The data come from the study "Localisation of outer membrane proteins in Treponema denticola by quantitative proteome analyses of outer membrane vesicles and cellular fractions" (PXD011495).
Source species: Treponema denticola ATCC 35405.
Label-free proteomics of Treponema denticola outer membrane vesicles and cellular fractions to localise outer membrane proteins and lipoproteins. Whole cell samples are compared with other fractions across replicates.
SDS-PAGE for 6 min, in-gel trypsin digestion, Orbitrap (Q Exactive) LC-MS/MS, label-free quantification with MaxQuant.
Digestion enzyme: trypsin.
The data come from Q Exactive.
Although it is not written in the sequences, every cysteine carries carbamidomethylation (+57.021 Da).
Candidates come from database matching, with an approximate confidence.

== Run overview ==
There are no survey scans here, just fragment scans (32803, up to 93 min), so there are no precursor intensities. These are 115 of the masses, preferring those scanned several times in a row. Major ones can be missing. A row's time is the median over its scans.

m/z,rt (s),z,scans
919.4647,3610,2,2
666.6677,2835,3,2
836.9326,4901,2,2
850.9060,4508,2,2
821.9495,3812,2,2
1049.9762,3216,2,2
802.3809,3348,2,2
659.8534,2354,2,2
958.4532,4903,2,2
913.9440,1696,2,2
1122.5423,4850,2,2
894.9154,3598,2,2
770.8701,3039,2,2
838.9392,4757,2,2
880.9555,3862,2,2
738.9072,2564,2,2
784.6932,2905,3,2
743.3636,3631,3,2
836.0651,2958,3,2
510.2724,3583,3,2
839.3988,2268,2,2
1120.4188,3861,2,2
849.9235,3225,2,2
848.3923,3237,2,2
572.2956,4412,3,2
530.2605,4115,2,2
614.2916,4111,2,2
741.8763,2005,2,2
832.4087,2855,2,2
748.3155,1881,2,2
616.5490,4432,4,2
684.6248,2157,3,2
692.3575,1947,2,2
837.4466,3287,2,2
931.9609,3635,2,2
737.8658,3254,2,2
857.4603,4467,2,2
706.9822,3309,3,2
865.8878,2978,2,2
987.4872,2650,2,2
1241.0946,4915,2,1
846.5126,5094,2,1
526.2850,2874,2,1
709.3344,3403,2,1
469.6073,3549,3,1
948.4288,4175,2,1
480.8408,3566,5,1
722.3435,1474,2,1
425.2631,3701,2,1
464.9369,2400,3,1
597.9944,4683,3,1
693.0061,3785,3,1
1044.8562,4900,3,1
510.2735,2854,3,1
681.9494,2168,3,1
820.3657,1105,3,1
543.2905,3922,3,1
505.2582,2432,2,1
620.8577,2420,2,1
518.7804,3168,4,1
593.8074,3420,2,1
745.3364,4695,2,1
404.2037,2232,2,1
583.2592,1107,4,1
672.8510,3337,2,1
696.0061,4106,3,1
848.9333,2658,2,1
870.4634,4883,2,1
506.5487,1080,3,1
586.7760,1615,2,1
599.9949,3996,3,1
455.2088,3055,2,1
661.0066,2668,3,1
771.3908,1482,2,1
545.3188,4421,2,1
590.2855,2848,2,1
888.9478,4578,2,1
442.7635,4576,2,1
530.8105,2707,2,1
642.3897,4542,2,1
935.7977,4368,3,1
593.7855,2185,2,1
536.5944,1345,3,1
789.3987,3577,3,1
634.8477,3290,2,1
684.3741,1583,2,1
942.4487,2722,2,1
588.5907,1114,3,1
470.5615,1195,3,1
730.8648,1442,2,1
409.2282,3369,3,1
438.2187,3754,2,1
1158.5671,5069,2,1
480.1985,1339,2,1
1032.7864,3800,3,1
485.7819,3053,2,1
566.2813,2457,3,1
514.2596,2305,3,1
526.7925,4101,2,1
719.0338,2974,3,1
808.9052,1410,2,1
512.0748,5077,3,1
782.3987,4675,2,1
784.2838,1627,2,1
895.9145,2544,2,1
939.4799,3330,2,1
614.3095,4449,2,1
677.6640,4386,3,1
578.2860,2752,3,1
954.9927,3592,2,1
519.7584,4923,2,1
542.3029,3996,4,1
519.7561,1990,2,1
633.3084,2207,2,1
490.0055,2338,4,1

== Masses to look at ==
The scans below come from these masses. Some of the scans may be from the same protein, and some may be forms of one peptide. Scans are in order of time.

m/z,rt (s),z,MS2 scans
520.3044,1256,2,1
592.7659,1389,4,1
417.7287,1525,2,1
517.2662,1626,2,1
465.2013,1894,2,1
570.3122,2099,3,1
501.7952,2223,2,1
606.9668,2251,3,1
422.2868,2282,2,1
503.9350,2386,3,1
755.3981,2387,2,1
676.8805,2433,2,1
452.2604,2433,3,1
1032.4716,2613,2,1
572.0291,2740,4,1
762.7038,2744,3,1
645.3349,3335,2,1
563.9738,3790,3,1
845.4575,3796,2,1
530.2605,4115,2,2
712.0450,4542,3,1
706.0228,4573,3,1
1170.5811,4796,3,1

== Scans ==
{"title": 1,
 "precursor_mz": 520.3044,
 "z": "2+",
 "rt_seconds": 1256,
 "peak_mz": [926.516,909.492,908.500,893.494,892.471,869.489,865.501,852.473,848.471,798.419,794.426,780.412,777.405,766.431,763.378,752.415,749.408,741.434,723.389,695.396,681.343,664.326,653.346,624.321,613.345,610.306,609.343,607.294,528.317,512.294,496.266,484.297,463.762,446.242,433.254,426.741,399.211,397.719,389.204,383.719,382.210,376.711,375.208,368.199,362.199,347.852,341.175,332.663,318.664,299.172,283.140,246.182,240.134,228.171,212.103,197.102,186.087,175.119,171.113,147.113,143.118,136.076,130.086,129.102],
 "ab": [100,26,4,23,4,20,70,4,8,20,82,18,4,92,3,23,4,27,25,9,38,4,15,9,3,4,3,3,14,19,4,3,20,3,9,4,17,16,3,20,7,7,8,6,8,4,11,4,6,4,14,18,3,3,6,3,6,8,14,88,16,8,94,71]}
Match: IGQGRPNAVK [0.99]
Annotated peaks:
* 926.516 = y9
* 130.086 = y1-NH3
* 766.431 = a8
* 147.113 = y1
* 794.426 = b8
* 129.102 = y1-H2O
* 865.501 = a9
* 741.434 = y7
* 909.492 = y9-NH3
* 723.389 = b7
* 893.494 = b9
* 869.489 = y8
* 463.762 = y9++
* 512.294 = b5
* 246.182 = y2
* 399.211 = int(GQGR)
* 397.719 = b8++
* 143.118 = a2
* 528.317 = y5
* 171.113 = b2
* 283.140 = int(PNA)
* 695.396 = a7
* 362.199 = b7++
* 382.210 = int(PNAV)
* 186.087 = int(GQ)
* 212.103 = int(PN)
* 852.473 = y8-NH3
* 299.172 = b3
* 777.405 = b8-NH3
* 426.741 = y8-NH3++
* 389.204 = b8-NH3++
* 609.343 = b6
* 228.171 = y2-H2O
* 484.297 = a5

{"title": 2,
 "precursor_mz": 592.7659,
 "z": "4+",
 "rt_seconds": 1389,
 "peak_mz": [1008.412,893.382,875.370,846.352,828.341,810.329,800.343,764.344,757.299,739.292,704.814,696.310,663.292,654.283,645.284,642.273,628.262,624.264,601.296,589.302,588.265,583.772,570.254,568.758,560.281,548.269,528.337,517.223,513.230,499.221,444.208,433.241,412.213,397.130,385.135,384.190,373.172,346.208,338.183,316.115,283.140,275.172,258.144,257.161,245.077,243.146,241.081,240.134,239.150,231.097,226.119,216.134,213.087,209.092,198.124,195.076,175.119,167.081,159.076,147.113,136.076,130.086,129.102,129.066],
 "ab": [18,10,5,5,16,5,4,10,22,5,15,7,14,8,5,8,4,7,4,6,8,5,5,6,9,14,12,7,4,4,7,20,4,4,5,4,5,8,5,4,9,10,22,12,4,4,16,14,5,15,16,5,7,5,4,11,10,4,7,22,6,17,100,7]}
Match: EEGSKEDALTGNKDETDDSAQK selected as M+1 [0.99]
Annotated peaks:
* 129.102 = y1-H2O
* 258.144 = y2-NH3
* 147.113 = y1
* 757.299 = b7-H2O
* 433.241 = y4
* 1008.412 = y9
* 130.086 = y1-NH3
* 241.081 = b2-H2O
* 828.341 = b8-H2O
* 704.814 = y13++
* 231.097 = a2
* 548.269 = y5
* 663.292 = y6
* 257.161 = y2-H2O
* 764.344 = y7
* 275.172 = y2
* 893.382 = y8
* 588.265 = prec-NH3++++
* 642.273 = b6-H2O
* 346.208 = y3
* 654.283 = y12++
* 159.076 = int(TG)
* 696.310 = y13-NH3++
* 444.208 = int(KEDA)
* 568.758 = y10++
* 645.284 = y6-H2O
* 216.134 = int(SK)
* 875.370 = y8-H2O
* 385.135 = b4-H2O
* 846.352 = b8
* 373.172 = int(KED)
* 198.124 = int(SK-H2O)
* 243.146 = int(NK)
* 513.230 = b5-H2O
* 245.077 = int(ED)
* 316.115 = b3

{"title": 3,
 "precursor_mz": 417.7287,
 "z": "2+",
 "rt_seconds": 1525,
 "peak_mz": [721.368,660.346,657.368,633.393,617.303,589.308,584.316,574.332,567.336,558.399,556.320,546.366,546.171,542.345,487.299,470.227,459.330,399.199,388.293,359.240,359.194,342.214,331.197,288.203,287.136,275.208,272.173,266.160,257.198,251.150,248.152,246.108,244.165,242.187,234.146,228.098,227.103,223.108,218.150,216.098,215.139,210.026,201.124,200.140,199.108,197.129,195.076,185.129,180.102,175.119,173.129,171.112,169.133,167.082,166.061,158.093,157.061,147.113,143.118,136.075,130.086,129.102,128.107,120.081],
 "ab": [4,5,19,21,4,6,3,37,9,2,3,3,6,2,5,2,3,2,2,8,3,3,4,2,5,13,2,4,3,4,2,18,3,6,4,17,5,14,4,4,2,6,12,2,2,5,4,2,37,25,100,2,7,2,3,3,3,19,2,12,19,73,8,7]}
Match: LM[+15.9949]SQALR [0.99]
Annotated peaks:
* 574.332 = y5
* 175.119 = y1
* 657.368 = y6-CH4SO
* 359.240 = y3
* 487.299 = y4
* 660.346 = b6
* 197.129 = b2-CH4SO
* 721.368 = y6
* 556.320 = y5-H2O
* 342.214 = y3-NH3
* 158.093 = y1-NH3
* 288.203 = y2

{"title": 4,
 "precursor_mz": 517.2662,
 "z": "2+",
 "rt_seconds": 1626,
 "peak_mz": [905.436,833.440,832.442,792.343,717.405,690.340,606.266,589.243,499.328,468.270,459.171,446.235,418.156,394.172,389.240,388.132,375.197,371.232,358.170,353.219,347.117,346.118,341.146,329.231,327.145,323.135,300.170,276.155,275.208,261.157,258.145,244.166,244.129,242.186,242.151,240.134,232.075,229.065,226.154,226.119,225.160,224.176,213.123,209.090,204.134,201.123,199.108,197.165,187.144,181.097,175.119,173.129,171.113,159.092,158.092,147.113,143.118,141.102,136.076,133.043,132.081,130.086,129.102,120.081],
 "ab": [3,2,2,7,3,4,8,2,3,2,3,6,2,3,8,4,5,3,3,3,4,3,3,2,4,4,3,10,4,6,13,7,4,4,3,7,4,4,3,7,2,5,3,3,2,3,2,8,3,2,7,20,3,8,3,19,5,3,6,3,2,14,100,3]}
Match: KLWCANNK [0.99]
Annotated peaks:
* 129.102 = y1-H2O
* 147.113 = y1
* 130.086 = y1-NH3
* 159.092 = immonium W
* 606.266 = y5
* 792.343 = y6
* 446.235 = y4
* 261.157 = y2
* 224.176 = b2-H2O
* 375.197 = y3
* 244.129 = y2-NH3
* 242.186 = b2
* 905.436 = y7
* 358.170 = y3-NH3
* 346.118 = int(CAN)
* 133.043 = immonium C(cam)
* 589.243 = y5-NH3
* 225.160 = b2-NH3
* 418.156 = int(WCA)

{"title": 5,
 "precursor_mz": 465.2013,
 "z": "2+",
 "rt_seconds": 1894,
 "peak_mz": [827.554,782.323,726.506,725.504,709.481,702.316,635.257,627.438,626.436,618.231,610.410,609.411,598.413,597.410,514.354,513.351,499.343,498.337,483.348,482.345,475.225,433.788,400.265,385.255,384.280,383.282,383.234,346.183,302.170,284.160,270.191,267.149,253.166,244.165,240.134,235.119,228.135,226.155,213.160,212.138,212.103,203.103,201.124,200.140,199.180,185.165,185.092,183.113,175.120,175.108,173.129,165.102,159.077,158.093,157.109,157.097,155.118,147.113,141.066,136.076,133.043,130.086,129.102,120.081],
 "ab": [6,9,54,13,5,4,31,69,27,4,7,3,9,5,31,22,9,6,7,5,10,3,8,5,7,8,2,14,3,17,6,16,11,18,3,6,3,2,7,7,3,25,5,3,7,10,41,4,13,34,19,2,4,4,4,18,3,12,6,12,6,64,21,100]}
Match: FFCEGNR [0.99]
Annotated peaks:
* 120.081 = immonium F
* 635.257 = y5
* 267.149 = a2
* 346.183 = y3
* 175.120 = y1
* 475.225 = y4
* 782.323 = y6
* 133.043 = immonium C(cam)
* 618.231 = y5-NH3
* 157.109 = y1-H2O
* 158.093 = y1-NH3
Likely interfering peptide: TTVLIRPK/2 at m/z 464.30, with y1 147.113, b2 203.103, y2 244.165, b3 302.170, y3 400.265, y4 513.351, y5 626.436, y6 725.504

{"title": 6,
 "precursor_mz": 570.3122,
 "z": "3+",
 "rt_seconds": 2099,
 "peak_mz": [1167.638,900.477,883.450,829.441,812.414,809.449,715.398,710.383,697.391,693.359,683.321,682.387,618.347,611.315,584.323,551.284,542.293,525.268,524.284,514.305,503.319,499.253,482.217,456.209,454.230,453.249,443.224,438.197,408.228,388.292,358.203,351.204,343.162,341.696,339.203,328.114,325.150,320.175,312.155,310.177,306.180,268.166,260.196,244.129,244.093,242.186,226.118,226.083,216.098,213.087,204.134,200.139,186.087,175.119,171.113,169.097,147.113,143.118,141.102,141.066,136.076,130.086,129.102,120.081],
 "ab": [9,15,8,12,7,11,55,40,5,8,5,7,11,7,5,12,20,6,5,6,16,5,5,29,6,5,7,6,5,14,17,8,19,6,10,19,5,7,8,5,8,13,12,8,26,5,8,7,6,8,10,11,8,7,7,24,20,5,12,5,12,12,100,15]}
Match: AKNEVPAVANPDDKLK [0.99]
Annotated peaks:
* 129.102 = y1-H2O
* 715.398 = y6
* 710.383 = b7
* 456.209 = int(PDDK)
* 244.093 = int(NE)
* 169.097 = int(PA)
* 147.113 = y1
* 542.293 = b5
* 328.114 = int(PDD)
* 343.162 = int(NEV)
* 358.203 = y6++
* 503.319 = y4
* 900.477 = y8
* 388.292 = y3
* 268.166 = int(VPA)
* 260.196 = y2
* 130.086 = y1-NH3
* 829.441 = y7
* 141.102 = int(PA-CO)
* 809.449 = b8
* 618.347 = y5
* 200.139 = b2
* 339.203 = int(PAVA)
* 1167.638 = y11
* 693.359 = b7-NH3
* 883.450 = y8-NH3
* 213.087 = int(PD)
* 186.087 = int(AN)
* 244.129 = int(DK)
* 812.414 = y7-NH3
* 226.083 = int(NE-H2O)
* 682.387 = a7
* 171.113 = int(AV)
* 320.175 = b6++
* 443.224 = b4
* 216.098 = int(NE-CO)
* 525.268 = b5-NH3
* 453.249 = int(PAVAN)
* 325.150 = int(NEV-H2O)
* 697.391 = y6-H2O
* 524.284 = b5-H2O
* 143.118 = int(AV-CO)
* 584.323 = y11++
* 242.186 = y2-H2O

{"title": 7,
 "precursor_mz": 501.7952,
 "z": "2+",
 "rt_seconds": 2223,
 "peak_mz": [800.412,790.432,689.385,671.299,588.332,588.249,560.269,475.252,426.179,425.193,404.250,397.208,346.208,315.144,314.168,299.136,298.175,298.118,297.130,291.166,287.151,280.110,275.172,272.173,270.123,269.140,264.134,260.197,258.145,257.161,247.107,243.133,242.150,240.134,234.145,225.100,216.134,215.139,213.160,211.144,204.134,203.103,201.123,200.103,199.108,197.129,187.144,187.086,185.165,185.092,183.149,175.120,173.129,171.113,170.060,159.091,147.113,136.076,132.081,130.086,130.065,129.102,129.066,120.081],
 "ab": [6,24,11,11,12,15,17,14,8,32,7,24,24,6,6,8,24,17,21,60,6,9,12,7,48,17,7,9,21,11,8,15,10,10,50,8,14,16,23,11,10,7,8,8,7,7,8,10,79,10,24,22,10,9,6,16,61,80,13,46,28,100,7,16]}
Match: VLTTLEAQK [0.99]
Annotated peaks:
* 129.102 = y1-H2O
* 185.165 = a2
* 147.113 = y1
* 130.086 = y1-NH3
* 790.432 = y7
* 346.208 = y3
* 213.160 = b2
* 258.145 = y2-NH3
* 475.252 = y4
* 588.332 = y5
* 275.172 = y2
* 689.385 = y6
* 257.161 = y2-H2O

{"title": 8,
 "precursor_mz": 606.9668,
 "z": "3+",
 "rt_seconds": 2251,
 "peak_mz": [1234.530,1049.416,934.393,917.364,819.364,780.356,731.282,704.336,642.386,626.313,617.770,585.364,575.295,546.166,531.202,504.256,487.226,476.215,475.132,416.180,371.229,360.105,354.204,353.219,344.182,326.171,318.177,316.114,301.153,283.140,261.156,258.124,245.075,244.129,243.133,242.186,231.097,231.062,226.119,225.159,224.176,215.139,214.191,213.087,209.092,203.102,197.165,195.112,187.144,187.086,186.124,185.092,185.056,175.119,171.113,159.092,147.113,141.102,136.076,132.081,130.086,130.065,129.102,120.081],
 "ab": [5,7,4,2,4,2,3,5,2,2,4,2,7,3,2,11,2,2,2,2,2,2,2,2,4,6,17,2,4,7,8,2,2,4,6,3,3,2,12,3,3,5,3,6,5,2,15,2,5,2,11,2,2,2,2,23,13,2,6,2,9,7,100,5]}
Match: KIETLGKDDDEAWGNK [0.99]
Annotated peaks:
* 129.102 = y1-H2O
* 159.092 = immonium W
* 318.177 = y3
* 147.113 = y1
* 504.256 = y4
* 130.086 = y1-NH3
* 261.156 = y2
* 1049.416 = y9
* 575.295 = y5
* 326.171 = int(IET-H2O)
* 1234.530 = y11
* 704.336 = y6
* 934.393 = y8
* 344.182 = int(IET)
* 301.153 = y3-NH3
* 244.129 = y2-NH3
* 819.364 = y7
* 617.770 = y11++
* 224.176 = b2-H2O
* 214.191 = a2
* 242.186 = b2
* 225.159 = b2-NH3
* 780.356 = y14-H2O++
* 487.226 = y4-NH3
* 917.364 = y8-NH3
* 353.219 = b3-H2O
* 316.114 = int(DEA)
* 371.229 = b3
* 416.180 = int(GKDD)
* 475.132 = int(DDDE)
* 360.105 = int(DDE)
* 354.204 = b3-NH3
* 642.386 = b6
* 585.364 = b5

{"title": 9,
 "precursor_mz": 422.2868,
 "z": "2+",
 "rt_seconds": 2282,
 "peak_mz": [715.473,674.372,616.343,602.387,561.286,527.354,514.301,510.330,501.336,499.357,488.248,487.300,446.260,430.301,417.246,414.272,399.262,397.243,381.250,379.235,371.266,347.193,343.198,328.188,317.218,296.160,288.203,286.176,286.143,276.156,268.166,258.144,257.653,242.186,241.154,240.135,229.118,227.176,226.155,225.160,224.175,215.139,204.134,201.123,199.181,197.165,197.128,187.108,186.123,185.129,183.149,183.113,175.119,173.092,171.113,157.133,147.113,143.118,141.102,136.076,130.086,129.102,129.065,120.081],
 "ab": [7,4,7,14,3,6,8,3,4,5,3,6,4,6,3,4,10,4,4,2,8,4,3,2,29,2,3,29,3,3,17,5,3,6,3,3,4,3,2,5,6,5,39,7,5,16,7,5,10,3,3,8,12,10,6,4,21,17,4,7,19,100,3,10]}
Match: KLTAIIGK [0.99]
Annotated peaks:
* 129.102 = y1-H2O
* 204.134 = y2
* 286.176 = int(LTA)
* 317.218 = y3
* 147.113 = y1
* 130.086 = y1-NH3
* 268.166 = int(LTA-H2O)
* 602.387 = y6
* 186.123 = y2-H2O
* 399.262 = int(LTAI)
* 715.473 = y7
* 224.175 = b2-H2O
* 242.186 = b2
* 430.301 = y4
* 527.354 = b5
* 187.108 = y2-NH3
* 225.160 = b2-NH3
* 499.357 = a5
* 397.243 = b4-NH3
* 501.336 = y5
* 414.272 = b4
* 510.330 = b5-NH3

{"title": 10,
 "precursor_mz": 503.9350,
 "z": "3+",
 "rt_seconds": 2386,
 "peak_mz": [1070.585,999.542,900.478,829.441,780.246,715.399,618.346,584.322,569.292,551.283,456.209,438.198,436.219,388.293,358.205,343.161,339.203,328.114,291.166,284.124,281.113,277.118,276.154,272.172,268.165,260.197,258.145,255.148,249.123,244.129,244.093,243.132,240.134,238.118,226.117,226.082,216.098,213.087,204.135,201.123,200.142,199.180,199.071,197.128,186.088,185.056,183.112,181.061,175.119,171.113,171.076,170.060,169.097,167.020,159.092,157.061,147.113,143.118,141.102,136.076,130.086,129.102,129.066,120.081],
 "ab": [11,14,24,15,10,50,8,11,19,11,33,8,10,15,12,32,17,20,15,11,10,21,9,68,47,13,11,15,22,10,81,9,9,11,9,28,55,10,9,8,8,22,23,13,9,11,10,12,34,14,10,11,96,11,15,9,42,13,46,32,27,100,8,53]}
Relative to scan 6, this peptide measures about 199.13 Da lighter. Recurring here: scan 6's y2, y3, y5, y6, y6++, y7, y8 and y11++. Shifted by that mass: scan 6's b4 to 244.093 (b2 here), b5 to 343.161 (b3 here).
Match: NEVPAVANPDDKLK [0.99]
Annotated peaks:
* 129.102 = y1-H2O
* 244.093 = b2
* 216.098 = a2
* 715.399 = y6
* 268.165 = int(VPA)
* 147.113 = y1
* 456.209 = int(PDDK)
* 343.161 = b3
* 226.082 = b2-H2O
* 130.086 = y1-NH3
* 900.478 = y8
* 328.114 = int(PDD)
* 569.292 = int(PDDKL)
* 339.203 = int(PAVA)
* 829.441 = y7
* 388.293 = y3
* 999.542 = y9
* 260.197 = y2
* 358.205 = y6++
* 1070.585 = y10
* 584.322 = y11++
* 618.346 = y5

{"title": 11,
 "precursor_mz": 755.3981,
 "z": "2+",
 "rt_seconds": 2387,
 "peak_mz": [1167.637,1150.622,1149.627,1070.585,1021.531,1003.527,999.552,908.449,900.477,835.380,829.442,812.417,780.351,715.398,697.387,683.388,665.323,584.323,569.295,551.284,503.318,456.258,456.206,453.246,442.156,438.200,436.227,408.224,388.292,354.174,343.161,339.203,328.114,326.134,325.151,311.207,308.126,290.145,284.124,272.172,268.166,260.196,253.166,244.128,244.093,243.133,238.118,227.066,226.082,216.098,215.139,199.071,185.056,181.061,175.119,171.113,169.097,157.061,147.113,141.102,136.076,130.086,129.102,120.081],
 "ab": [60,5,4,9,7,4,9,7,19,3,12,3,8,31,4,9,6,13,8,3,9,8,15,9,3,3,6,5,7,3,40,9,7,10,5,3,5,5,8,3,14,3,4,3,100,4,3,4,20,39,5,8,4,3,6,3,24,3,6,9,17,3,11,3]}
Same neutral mass as scan 10, at another charge and at about the same time. Shared peaks include that scan's y2, y3, y6, y7, y8, y9, y10 and y11++.
Match: NEVPAVANPDDKLK [0.99]
Annotated peaks:
* 244.093 = b2
* 1167.637 = y11
* 343.161 = b3
* 216.098 = a2
* 715.398 = y6
* 169.097 = int(PA)
* 226.082 = b2-H2O
* 900.477 = y8
* 456.206 = int(PDDK)
* 268.166 = int(VPA)
* 584.323 = y11++
* 829.442 = y7
* 129.102 = y1-H2O
* 326.134 = b3-NH3
* 453.246 = int(PAVAN)
* 339.203 = int(PAVA)
* 1070.585 = y10
* 141.102 = int(PA-CO)
* 503.318 = y4
* 999.552 = y9
* 569.295 = int(PDDKL)
* 328.114 = int(PDD)
* 388.292 = y3
* 147.113 = y1
* 325.151 = b3-H2O
* 1150.622 = y11-H2O isotope
* 227.066 = b2-NH3
* 697.387 = y6-H2O
* 1149.627 = y11-H2O
* 130.086 = y1-NH3
* 244.128 = int(DK)
* 260.196 = y2
* 171.113 = int(AV)
* 442.156 = int(NPDD)
* 812.417 = y7-NH3

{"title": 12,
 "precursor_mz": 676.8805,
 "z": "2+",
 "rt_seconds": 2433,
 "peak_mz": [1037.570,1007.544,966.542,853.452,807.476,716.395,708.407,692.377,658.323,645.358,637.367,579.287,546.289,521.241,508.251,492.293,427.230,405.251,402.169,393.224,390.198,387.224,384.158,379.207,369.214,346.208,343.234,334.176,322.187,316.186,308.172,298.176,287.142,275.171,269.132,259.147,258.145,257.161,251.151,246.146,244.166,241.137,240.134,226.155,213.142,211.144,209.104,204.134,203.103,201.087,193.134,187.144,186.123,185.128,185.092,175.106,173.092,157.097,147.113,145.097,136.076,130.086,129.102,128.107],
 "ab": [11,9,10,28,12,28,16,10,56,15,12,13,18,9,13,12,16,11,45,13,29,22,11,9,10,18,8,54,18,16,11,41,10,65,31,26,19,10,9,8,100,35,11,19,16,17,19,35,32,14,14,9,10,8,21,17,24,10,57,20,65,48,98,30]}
Match: TTIALHAVAEAQK [0.99]
Annotated peaks:
* 129.102 = y1-H2O
* 275.171 = y2
* 147.113 = y1
* 130.086 = y1-NH3
* 298.176 = b3-H2O
* 203.103 = b2
* 853.452 = y8
* 716.395 = y7
* 387.224 = b4
* 185.092 = b2-H2O
* 258.145 = y2-NH3
* 346.208 = y3
* 546.289 = y5
* 322.187 = int(ALH)
* 175.106 = a2
* 708.407 = b7
* 316.186 = b3
* 427.230 = y8++
* 645.358 = y6
* 393.224 = int(ALHA)
* 637.367 = b6
* 807.476 = b8
* 308.172 = int(HAV)
* 1037.570 = y10
* 257.161 = y2-H2O
* 966.542 = y9
* 369.214 = b4-H2O
* 1007.544 = b10
* 379.207 = int(HAVA)

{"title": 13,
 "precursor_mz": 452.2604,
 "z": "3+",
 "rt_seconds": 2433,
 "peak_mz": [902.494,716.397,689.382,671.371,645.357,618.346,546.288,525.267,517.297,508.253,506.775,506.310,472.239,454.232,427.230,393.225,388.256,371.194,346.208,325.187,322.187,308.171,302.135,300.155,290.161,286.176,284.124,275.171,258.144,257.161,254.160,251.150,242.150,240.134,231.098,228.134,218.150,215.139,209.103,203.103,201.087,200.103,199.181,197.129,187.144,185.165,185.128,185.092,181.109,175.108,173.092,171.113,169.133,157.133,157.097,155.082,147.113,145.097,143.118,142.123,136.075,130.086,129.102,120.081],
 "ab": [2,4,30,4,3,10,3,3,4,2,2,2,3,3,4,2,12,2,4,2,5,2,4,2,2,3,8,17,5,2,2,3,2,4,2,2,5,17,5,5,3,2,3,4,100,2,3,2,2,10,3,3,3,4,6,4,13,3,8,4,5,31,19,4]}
Match: TTIALHAVAEAQK selected as M+2 [0.99]
Annotated peaks:
* 130.086 = y1-NH3
* 129.102 = y1-H2O
* 275.171 = y2
* 147.113 = y1
* 175.108 = a2
* 322.187 = int(ALH)
* 203.103 = b2
* 258.144 = y2-NH3
* 716.397 = y7
* 427.230 = y8++
* 346.208 = y3
* 645.357 = y6
* 546.288 = y5
* 286.176 = int(TIA)
* 371.194 = int(AVAE)
* 185.092 = b2-H2O
* 393.225 = int(ALHA)
* 308.171 = int(HAV)
* 257.161 = y2-H2O
* 242.150 = int(AVA)
* 300.155 = int(VAE)

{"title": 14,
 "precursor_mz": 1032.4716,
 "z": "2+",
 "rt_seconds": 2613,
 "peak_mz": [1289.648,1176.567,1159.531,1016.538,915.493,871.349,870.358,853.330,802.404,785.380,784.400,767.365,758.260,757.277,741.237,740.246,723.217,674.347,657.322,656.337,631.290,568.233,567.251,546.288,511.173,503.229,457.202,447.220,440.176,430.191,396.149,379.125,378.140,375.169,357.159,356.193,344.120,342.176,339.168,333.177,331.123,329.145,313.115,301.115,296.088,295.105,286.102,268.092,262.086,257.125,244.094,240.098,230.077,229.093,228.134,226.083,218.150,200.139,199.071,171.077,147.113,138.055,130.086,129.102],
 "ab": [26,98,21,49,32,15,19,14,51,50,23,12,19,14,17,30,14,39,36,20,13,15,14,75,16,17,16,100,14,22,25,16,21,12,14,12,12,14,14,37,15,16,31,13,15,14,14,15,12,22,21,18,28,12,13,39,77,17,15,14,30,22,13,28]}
Match: ENSTDNNICTIQQVNDAK [0.99]
Annotated peaks:
* 447.220 = y4
* 1176.567 = y10
* 218.150 = y2
* 546.288 = y5
* 802.404 = y7
* 785.380 = y7-NH3
* 1016.538 = y9
* 674.347 = y6
* 226.083 = b2-H2O
* 333.177 = y3
* 657.322 = y6-NH3
* 915.493 = y8
* 313.115 = b3-H2O
* 147.113 = y1
* 129.102 = y1-H2O
* 230.077 = int(DN)
* 1289.648 = y11
* 784.400 = y7-H2O
* 257.125 = int(QQ)
* 430.191 = y4-NH3
* 1159.531 = y10-NH3
* 244.094 = b2
* 656.337 = y6-H2O
* 870.358 = b8-H2O
* 758.260 = b7-NH3
* 503.229 = int(CTIQ)
* 200.139 = y2-H2O
* 457.202 = int(DNNI)
* 329.145 = int(VND)
* 331.123 = b3
* 871.349 = b8-NH3
* 357.159 = int(ICT-H2O)
* 757.277 = b7-H2O
* 342.176 = int(NNI)
* 301.115 = int(NDA)
* 228.134 = int(NI)
* 130.086 = y1-NH3
* 356.193 = int(QQV)
* 375.169 = int(ICT)
* 344.120 = int(DNN)
* 229.093 = int(NN)
* 262.086 = int(CT)

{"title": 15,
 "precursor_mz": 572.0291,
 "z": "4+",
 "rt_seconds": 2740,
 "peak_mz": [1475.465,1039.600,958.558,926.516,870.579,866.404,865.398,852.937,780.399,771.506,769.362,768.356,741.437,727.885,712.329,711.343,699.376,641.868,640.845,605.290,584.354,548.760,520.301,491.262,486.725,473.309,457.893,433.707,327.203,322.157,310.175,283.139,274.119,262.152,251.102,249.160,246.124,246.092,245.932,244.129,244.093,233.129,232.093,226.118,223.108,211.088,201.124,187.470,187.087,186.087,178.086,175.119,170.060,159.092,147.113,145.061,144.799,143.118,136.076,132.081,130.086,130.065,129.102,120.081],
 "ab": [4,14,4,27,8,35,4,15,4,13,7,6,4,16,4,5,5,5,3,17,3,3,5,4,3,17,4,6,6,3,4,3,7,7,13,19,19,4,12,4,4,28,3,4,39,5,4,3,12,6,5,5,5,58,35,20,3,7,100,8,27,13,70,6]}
Compared with scan 1, this peptide measures about 1245.49 Da heavier. The peaks in common include scan 1's y1, y7 and y9.
Match: SGSWYSYGDDKIGQGRPNAVK [0.99]
Annotated peaks:
* 136.076 = immonium Y
* 129.102 = y1-H2O
* 159.092 = immonium W
* 223.108 = int(YS-CO)
* 147.113 = y1
* 926.516 = y9
* 130.086 = y1-NH3
* 145.061 = b2
* 246.124 = int(SW-CO)
* 727.885 = y14++
* 852.937 = y16++
* 1039.600 = y10
* 251.102 = int(YS)
* 274.119 = int(SW)
* 186.087 = int(GQ)
* 520.301 = y10++
* 699.376 = y13++
* 641.868 = y12++
* 244.129 = int(DK)
* 741.437 = y7
* 232.093 = b3
* 584.354 = y11++
* 283.139 = int(PNA)

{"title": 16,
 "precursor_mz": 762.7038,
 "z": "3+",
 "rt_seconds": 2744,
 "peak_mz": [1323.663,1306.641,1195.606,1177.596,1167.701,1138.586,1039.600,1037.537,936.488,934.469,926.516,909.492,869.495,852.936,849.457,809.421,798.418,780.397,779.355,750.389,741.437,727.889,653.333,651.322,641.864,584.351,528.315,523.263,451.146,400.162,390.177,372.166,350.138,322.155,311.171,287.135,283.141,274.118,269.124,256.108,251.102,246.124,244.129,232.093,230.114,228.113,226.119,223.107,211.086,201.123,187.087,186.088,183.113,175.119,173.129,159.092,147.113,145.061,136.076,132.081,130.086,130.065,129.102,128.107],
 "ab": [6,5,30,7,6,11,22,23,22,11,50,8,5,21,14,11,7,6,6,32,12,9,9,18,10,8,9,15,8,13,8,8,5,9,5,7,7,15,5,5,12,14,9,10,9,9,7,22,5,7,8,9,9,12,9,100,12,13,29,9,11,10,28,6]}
Match: SGSWYSYGDDKIGQGRPNAVK selected as M+1 [0.99]
Annotated peaks:
* 159.092 = immonium W
* 926.516 = y9
* 136.076 = immonium Y
* 129.102 = y1-H2O
* 223.107 = int(YS-CO)
* 1039.600 = y10
* 852.936 = y16++
* 274.118 = int(SW)
* 246.124 = int(SW-CO)
* 400.162 = b4-H2O
* 145.061 = b2
* 251.102 = int(YS)
* 741.437 = y7
* 147.113 = y1
* 934.469 = y17++
* 130.086 = y1-NH3
* 809.421 = y15++
* 641.864 = y12++
* 232.093 = b3
* 727.889 = y14++
* 186.088 = int(GQ)
* 528.315 = y5
* 244.129 = int(DK)
* 584.351 = y11++
* 909.492 = y9-NH3
* 451.146 = int(YGDD)
* 283.141 = int(PNA)
* 1167.701 = y11
* 869.495 = y8
* 256.108 = int(SW-H2O)

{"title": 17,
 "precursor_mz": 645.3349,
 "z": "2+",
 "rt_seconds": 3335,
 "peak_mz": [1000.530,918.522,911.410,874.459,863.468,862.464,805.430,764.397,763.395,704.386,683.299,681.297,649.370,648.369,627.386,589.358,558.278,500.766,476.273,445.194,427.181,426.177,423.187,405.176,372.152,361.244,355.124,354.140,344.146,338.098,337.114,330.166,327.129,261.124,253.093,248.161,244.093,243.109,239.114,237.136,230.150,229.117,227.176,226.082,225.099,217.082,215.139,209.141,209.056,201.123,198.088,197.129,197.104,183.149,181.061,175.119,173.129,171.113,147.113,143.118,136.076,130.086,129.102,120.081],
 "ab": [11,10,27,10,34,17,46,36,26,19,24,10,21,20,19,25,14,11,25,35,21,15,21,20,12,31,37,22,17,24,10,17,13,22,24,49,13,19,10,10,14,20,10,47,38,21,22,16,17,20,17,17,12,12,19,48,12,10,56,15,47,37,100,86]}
Match: QNEITDIDLTK [0.99]
Annotated peaks:
* 129.102 = y1-H2O
* 147.113 = y1
* 248.161 = y2
* 226.082 = b2-NH3
* 805.430 = y7
* 225.099 = b2-H2O
* 130.086 = y1-NH3
* 355.124 = b3-NH3
* 445.194 = int(TDID)
* 361.244 = y3
* 911.410 = b8-H2O
* 476.273 = y4
* 589.358 = y5
* 683.299 = b6-H2O
* 354.140 = b3-H2O
* 243.109 = b2
* 704.386 = y6
* 330.166 = int(ITD)
* 344.146 = int(DID)
* 230.150 = y2-H2O
* 372.152 = b3
* 918.522 = y8

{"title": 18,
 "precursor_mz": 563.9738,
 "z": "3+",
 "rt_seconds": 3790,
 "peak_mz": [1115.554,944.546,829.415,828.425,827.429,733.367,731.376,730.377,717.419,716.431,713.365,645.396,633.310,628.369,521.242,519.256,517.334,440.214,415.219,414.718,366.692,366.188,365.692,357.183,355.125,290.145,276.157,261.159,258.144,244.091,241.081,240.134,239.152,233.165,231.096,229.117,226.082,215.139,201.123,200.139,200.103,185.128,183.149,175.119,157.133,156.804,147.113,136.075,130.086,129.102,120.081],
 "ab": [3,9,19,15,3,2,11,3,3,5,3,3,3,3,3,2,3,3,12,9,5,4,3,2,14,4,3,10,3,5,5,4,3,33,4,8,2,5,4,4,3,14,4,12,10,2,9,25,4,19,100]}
Match: FLEENIDIAQKIEK [0.99]
Annotated peaks:
* 120.081 = immonium F
* 233.165 = a2
* 129.102 = y1-H2O
* 185.128 = int(IA)
* 157.133 = int(IA-CO)
* 261.159 = b2
* 944.546 = y8
* 147.113 = y1
* 229.117 = int(ID)
* 716.431 = y6
* 244.091 = int(EN)
* 130.086 = y1-NH3
* 201.123 = int(ID-CO)
* 200.103 = int(AQ)
* 645.396 = y5
* 517.334 = y4
* 628.369 = y5-NH3
* 276.157 = y2
* 258.144 = y2-H2O
* 226.082 = int(EN-H2O)

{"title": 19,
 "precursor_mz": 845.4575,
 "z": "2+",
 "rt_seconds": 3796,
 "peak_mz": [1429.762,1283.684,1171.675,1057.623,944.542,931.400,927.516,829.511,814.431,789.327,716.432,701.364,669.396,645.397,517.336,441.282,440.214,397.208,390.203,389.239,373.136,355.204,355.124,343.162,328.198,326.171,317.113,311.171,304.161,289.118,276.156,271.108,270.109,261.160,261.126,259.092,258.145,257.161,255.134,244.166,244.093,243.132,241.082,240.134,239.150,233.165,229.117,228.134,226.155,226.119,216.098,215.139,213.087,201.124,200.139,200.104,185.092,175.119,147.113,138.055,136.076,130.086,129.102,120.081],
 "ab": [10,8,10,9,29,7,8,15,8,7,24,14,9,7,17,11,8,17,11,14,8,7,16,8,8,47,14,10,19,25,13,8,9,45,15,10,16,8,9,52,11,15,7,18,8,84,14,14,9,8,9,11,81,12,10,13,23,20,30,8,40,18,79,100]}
The same neutral mass as scan 18, in a different charge state and at about the same time. The peaks in common include scan 18's b2, y1, y2, y4, y5, y6 and y8.
Match: FLEENIDIAQKIEK [0.99]
Annotated peaks:
* 120.081 = immonium F
* 233.165 = a2
* 129.102 = y1-H2O
* 261.160 = b2
* 147.113 = y1
* 944.542 = y8
* 716.432 = y6
* 130.086 = y1-NH3
* 517.336 = y4
* 355.124 = int(EEN-H2O)
* 258.145 = y2-H2O
* 829.511 = y7
* 389.239 = y3
* 276.156 = y2
* 390.203 = b3
* 441.282 = int(IAQK)
* 1171.675 = y10
* 1429.762 = y12
* 1057.623 = y9
* 373.136 = int(EEN)
* 343.162 = int(NID)
* 328.198 = int(AQK)
* 927.516 = y8-NH3
* 645.397 = y5

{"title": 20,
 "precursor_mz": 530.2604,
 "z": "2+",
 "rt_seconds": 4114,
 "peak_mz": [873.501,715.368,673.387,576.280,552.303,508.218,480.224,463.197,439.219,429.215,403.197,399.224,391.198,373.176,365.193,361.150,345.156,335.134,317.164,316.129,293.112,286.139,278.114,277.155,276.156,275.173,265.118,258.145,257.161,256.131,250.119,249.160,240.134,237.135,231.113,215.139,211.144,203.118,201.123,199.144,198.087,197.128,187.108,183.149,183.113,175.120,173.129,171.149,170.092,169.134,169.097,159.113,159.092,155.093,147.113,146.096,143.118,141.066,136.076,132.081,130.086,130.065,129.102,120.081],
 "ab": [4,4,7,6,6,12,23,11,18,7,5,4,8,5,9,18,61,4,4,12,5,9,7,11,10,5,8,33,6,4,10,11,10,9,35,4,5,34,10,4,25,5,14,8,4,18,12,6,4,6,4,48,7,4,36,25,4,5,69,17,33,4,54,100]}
Match: no reliable match

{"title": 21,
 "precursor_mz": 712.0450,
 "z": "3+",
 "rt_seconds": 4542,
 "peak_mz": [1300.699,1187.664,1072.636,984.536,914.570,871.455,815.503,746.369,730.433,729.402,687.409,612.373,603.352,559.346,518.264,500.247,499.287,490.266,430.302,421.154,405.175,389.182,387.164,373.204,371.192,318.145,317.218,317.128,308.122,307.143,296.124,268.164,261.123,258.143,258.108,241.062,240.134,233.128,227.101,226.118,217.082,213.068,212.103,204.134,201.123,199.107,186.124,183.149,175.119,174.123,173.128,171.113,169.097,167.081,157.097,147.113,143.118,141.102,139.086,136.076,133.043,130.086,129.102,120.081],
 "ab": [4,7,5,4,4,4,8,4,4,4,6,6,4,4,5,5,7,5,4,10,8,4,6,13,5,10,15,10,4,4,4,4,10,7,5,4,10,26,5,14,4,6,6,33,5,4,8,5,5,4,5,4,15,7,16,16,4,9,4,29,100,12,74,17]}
Match: GVCPYGSLLDSAVKQEIIGK [0.99]
Annotated peaks:
* 133.043 = immonium C(cam)
* 129.102 = a2
* 204.134 = y2
* 136.076 = immonium Y
* 147.113 = y1
* 157.097 = b2
* 317.218 = y3
* 130.086 = y1-NH3
* 318.145 = int(PYG)
* 240.134 = int(GSL-H2O)
* 421.154 = int(CPY)
* 317.128 = b3
* 815.503 = y7
* 405.175 = int(PYGS)
* 186.124 = y2-H2O
* 1187.664 = y11
* 258.143 = int(GSL)
* 499.287 = int(KQEI)
* 687.409 = y6
* 371.192 = int(QEI)
* 1072.636 = y10
* 518.264 = int(PYGSL)
* 430.302 = y4
* 308.122 = int(YGS)
* 139.086 = b2-H2O
* 559.346 = y5
* 914.570 = y8

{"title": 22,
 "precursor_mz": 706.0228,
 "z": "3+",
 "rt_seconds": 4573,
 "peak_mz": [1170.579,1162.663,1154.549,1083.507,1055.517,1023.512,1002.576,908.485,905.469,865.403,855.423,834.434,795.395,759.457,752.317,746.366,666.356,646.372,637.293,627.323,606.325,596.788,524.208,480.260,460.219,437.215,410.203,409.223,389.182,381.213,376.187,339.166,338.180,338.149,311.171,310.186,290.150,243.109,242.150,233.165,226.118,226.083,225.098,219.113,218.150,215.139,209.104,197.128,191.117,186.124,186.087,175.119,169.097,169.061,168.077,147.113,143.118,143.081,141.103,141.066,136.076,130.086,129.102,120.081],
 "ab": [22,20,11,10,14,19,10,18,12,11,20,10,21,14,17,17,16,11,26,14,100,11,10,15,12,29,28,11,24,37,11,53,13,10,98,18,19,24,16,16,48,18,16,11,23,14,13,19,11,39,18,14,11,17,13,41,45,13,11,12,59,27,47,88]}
Match: QGGIAAFIDAEHALDPQYAK selected as M+1 [0.90]
Annotated peaks:
* 606.325 = y5
* 120.081 = immonium F
* 136.076 = immonium Y
* 339.166 = b4-NH3
* 226.118 = int(PQ)
* 129.102 = y1-H2O
* 147.113 = y1
* 381.213 = y3
* 437.215 = int(HALD)
* 410.203 = b5-NH3
* 130.086 = y1-NH3
* 389.182 = int(PQY)
* 243.109 = b3
* 218.150 = y2
* 290.150 = int(AAF)
* 186.087 = b2
* 226.083 = b3-NH3
* 169.061 = b2-NH3
* 746.366 = b15-H2O++
* 225.098 = b3-H2O
* 242.150 = int(GIA)
* 480.260 = b6-H2O
* 1055.517 = b11-H2O
* 627.323 = b7-H2O
* 143.081 = int(AA)
* 338.180 = b4-H2O
* 209.104 = int(HA)
* 168.077 = b2-H2O
* 460.219 = int(PQYA)
* 905.469 = y8
* 191.117 = int(AF-CO)
* 219.113 = int(AF)
* 376.187 = int(FID)
* 409.223 = b5-H2O
* 1154.549 = y10-NH3
* 596.788 = b12-H2O++
* 834.434 = y7

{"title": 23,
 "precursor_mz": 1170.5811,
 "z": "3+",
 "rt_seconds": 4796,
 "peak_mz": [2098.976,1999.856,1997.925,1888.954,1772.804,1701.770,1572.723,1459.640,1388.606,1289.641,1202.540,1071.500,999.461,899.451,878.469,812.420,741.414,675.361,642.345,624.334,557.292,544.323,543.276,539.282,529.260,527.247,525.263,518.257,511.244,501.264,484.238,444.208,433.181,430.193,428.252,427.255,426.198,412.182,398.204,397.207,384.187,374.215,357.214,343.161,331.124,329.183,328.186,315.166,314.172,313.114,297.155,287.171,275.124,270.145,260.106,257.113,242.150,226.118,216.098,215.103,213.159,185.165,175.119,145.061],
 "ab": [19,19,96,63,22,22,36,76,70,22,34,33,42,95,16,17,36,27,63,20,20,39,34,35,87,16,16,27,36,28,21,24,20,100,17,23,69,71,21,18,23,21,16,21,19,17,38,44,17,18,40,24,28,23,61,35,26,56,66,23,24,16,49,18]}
Match: SGAVDVIVIDSVAALTPQAEIAGEMGDSHMGLQAR selected as M+1 [0.99]
Annotated peaks:
* 430.193 = b5
* 1997.925 = y19
* 899.451 = y8
* 529.260 = b6
* 1459.640 = y14
* 412.182 = b5-H2O
* 1388.606 = y13
* 426.198 = int(PQAE)
* 216.098 = b3
* 642.345 = b7
* 226.118 = int(PQ)
* 175.119 = y1
* 315.166 = b4
* 999.461 = y19++
* 297.155 = b4-H2O
* 544.323 = y5
* 328.186 = int(DVI)
* 1572.723 = y15
* 741.414 = b8
* 539.282 = int(PQAEI)
* 1202.540 = y11
* 1071.500 = y10
* 501.264 = a6
* 675.361 = y6
* 242.150 = int(LQ)
* 287.171 = a4
* 213.159 = int(VI)
* 215.103 = int(VD)
* 427.255 = int(VDVI)
* 1772.804 = y17
* 1701.770 = y16
* 343.161 = int(GAVD)
* 398.204 = y7-NH3++
* 374.215 = y3
* 624.334 = b7-H2O
* 2098.976 = y20
* 145.061 = b2
* 329.183 = int(SVAA)
* 314.172 = int(VDV)
* 812.420 = y7
* 185.165 = int(VI-CO)
* 527.247 = y10-H2O++
* 357.214 = int(AALT)

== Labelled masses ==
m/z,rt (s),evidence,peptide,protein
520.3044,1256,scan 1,IGQGRPNAVK,recA
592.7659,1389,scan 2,EEGSKEDALTGNKDETDDSAQK selected as M+1,recA
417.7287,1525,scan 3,LM[+15.9949]SQALR,recA
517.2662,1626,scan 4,KLWCANNK,"Surface antigen, putative (Q73R85)"
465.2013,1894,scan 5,FFCEGNR,"Surface antigen, putative (Q73R85)"
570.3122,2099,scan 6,AKNEVPAVANPDDKLK,recA
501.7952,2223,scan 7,VLTTLEAQK,"Surface antigen, putative (Q73R85)"
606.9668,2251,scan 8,KIETLGKDDDEAWGNK,recA
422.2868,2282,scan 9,KLTAIIGK,recA
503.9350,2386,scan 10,NEVPAVANPDDKLK,recA
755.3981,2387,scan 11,NEVPAVANPDDKLK,recA
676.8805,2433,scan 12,TTIALHAVAEAQK,recA
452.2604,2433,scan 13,TTIALHAVAEAQK selected as M+2,recA
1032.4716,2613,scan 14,ENSTDNNICTIQQVNDAK,"Surface antigen, putative (Q73R85)"
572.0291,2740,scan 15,SGSWYSYGDDKIGQGRPNAVK,recA
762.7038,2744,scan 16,SGSWYSYGDDKIGQGRPNAVK selected as M+1,recA
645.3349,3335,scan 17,QNEITDIDLTK,"Surface antigen, putative (Q73R85)"
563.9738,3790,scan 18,FLEENIDIAQKIEK,recA
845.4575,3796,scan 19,FLEENIDIAQKIEK,recA
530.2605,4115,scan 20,unknown,-
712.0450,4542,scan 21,GVCPYGSLLDSAVKQEIIGK,recA
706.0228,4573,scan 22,QGGIAAFIDAEHALDPQYAK selected as M+1,recA
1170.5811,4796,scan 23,SGAVDVIVIDSVAALTPQAEIAGEMGDSHMGLQAR selected as M+1,recA

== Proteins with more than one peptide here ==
- Scans 1, 2, 3, 6, 8, 9, 10, 11, 12, 13, 15, 16, 18, 19, 21, 22 and 23: 13 peptides of Protein RecA (recA, P62221). These scans cover residues 4-19, 85-117, 147-196, 239-254, 280-334 and 371-392 of its 414 residues.
- Scans 4, 5, 7, 14 and 17: 5 peptides of Surface antigen, putative (TDE_0206, Q73R85). These scans cover residues 148-154, 228-236, 294-301, 488-498 and 584-601 of its 618 residues.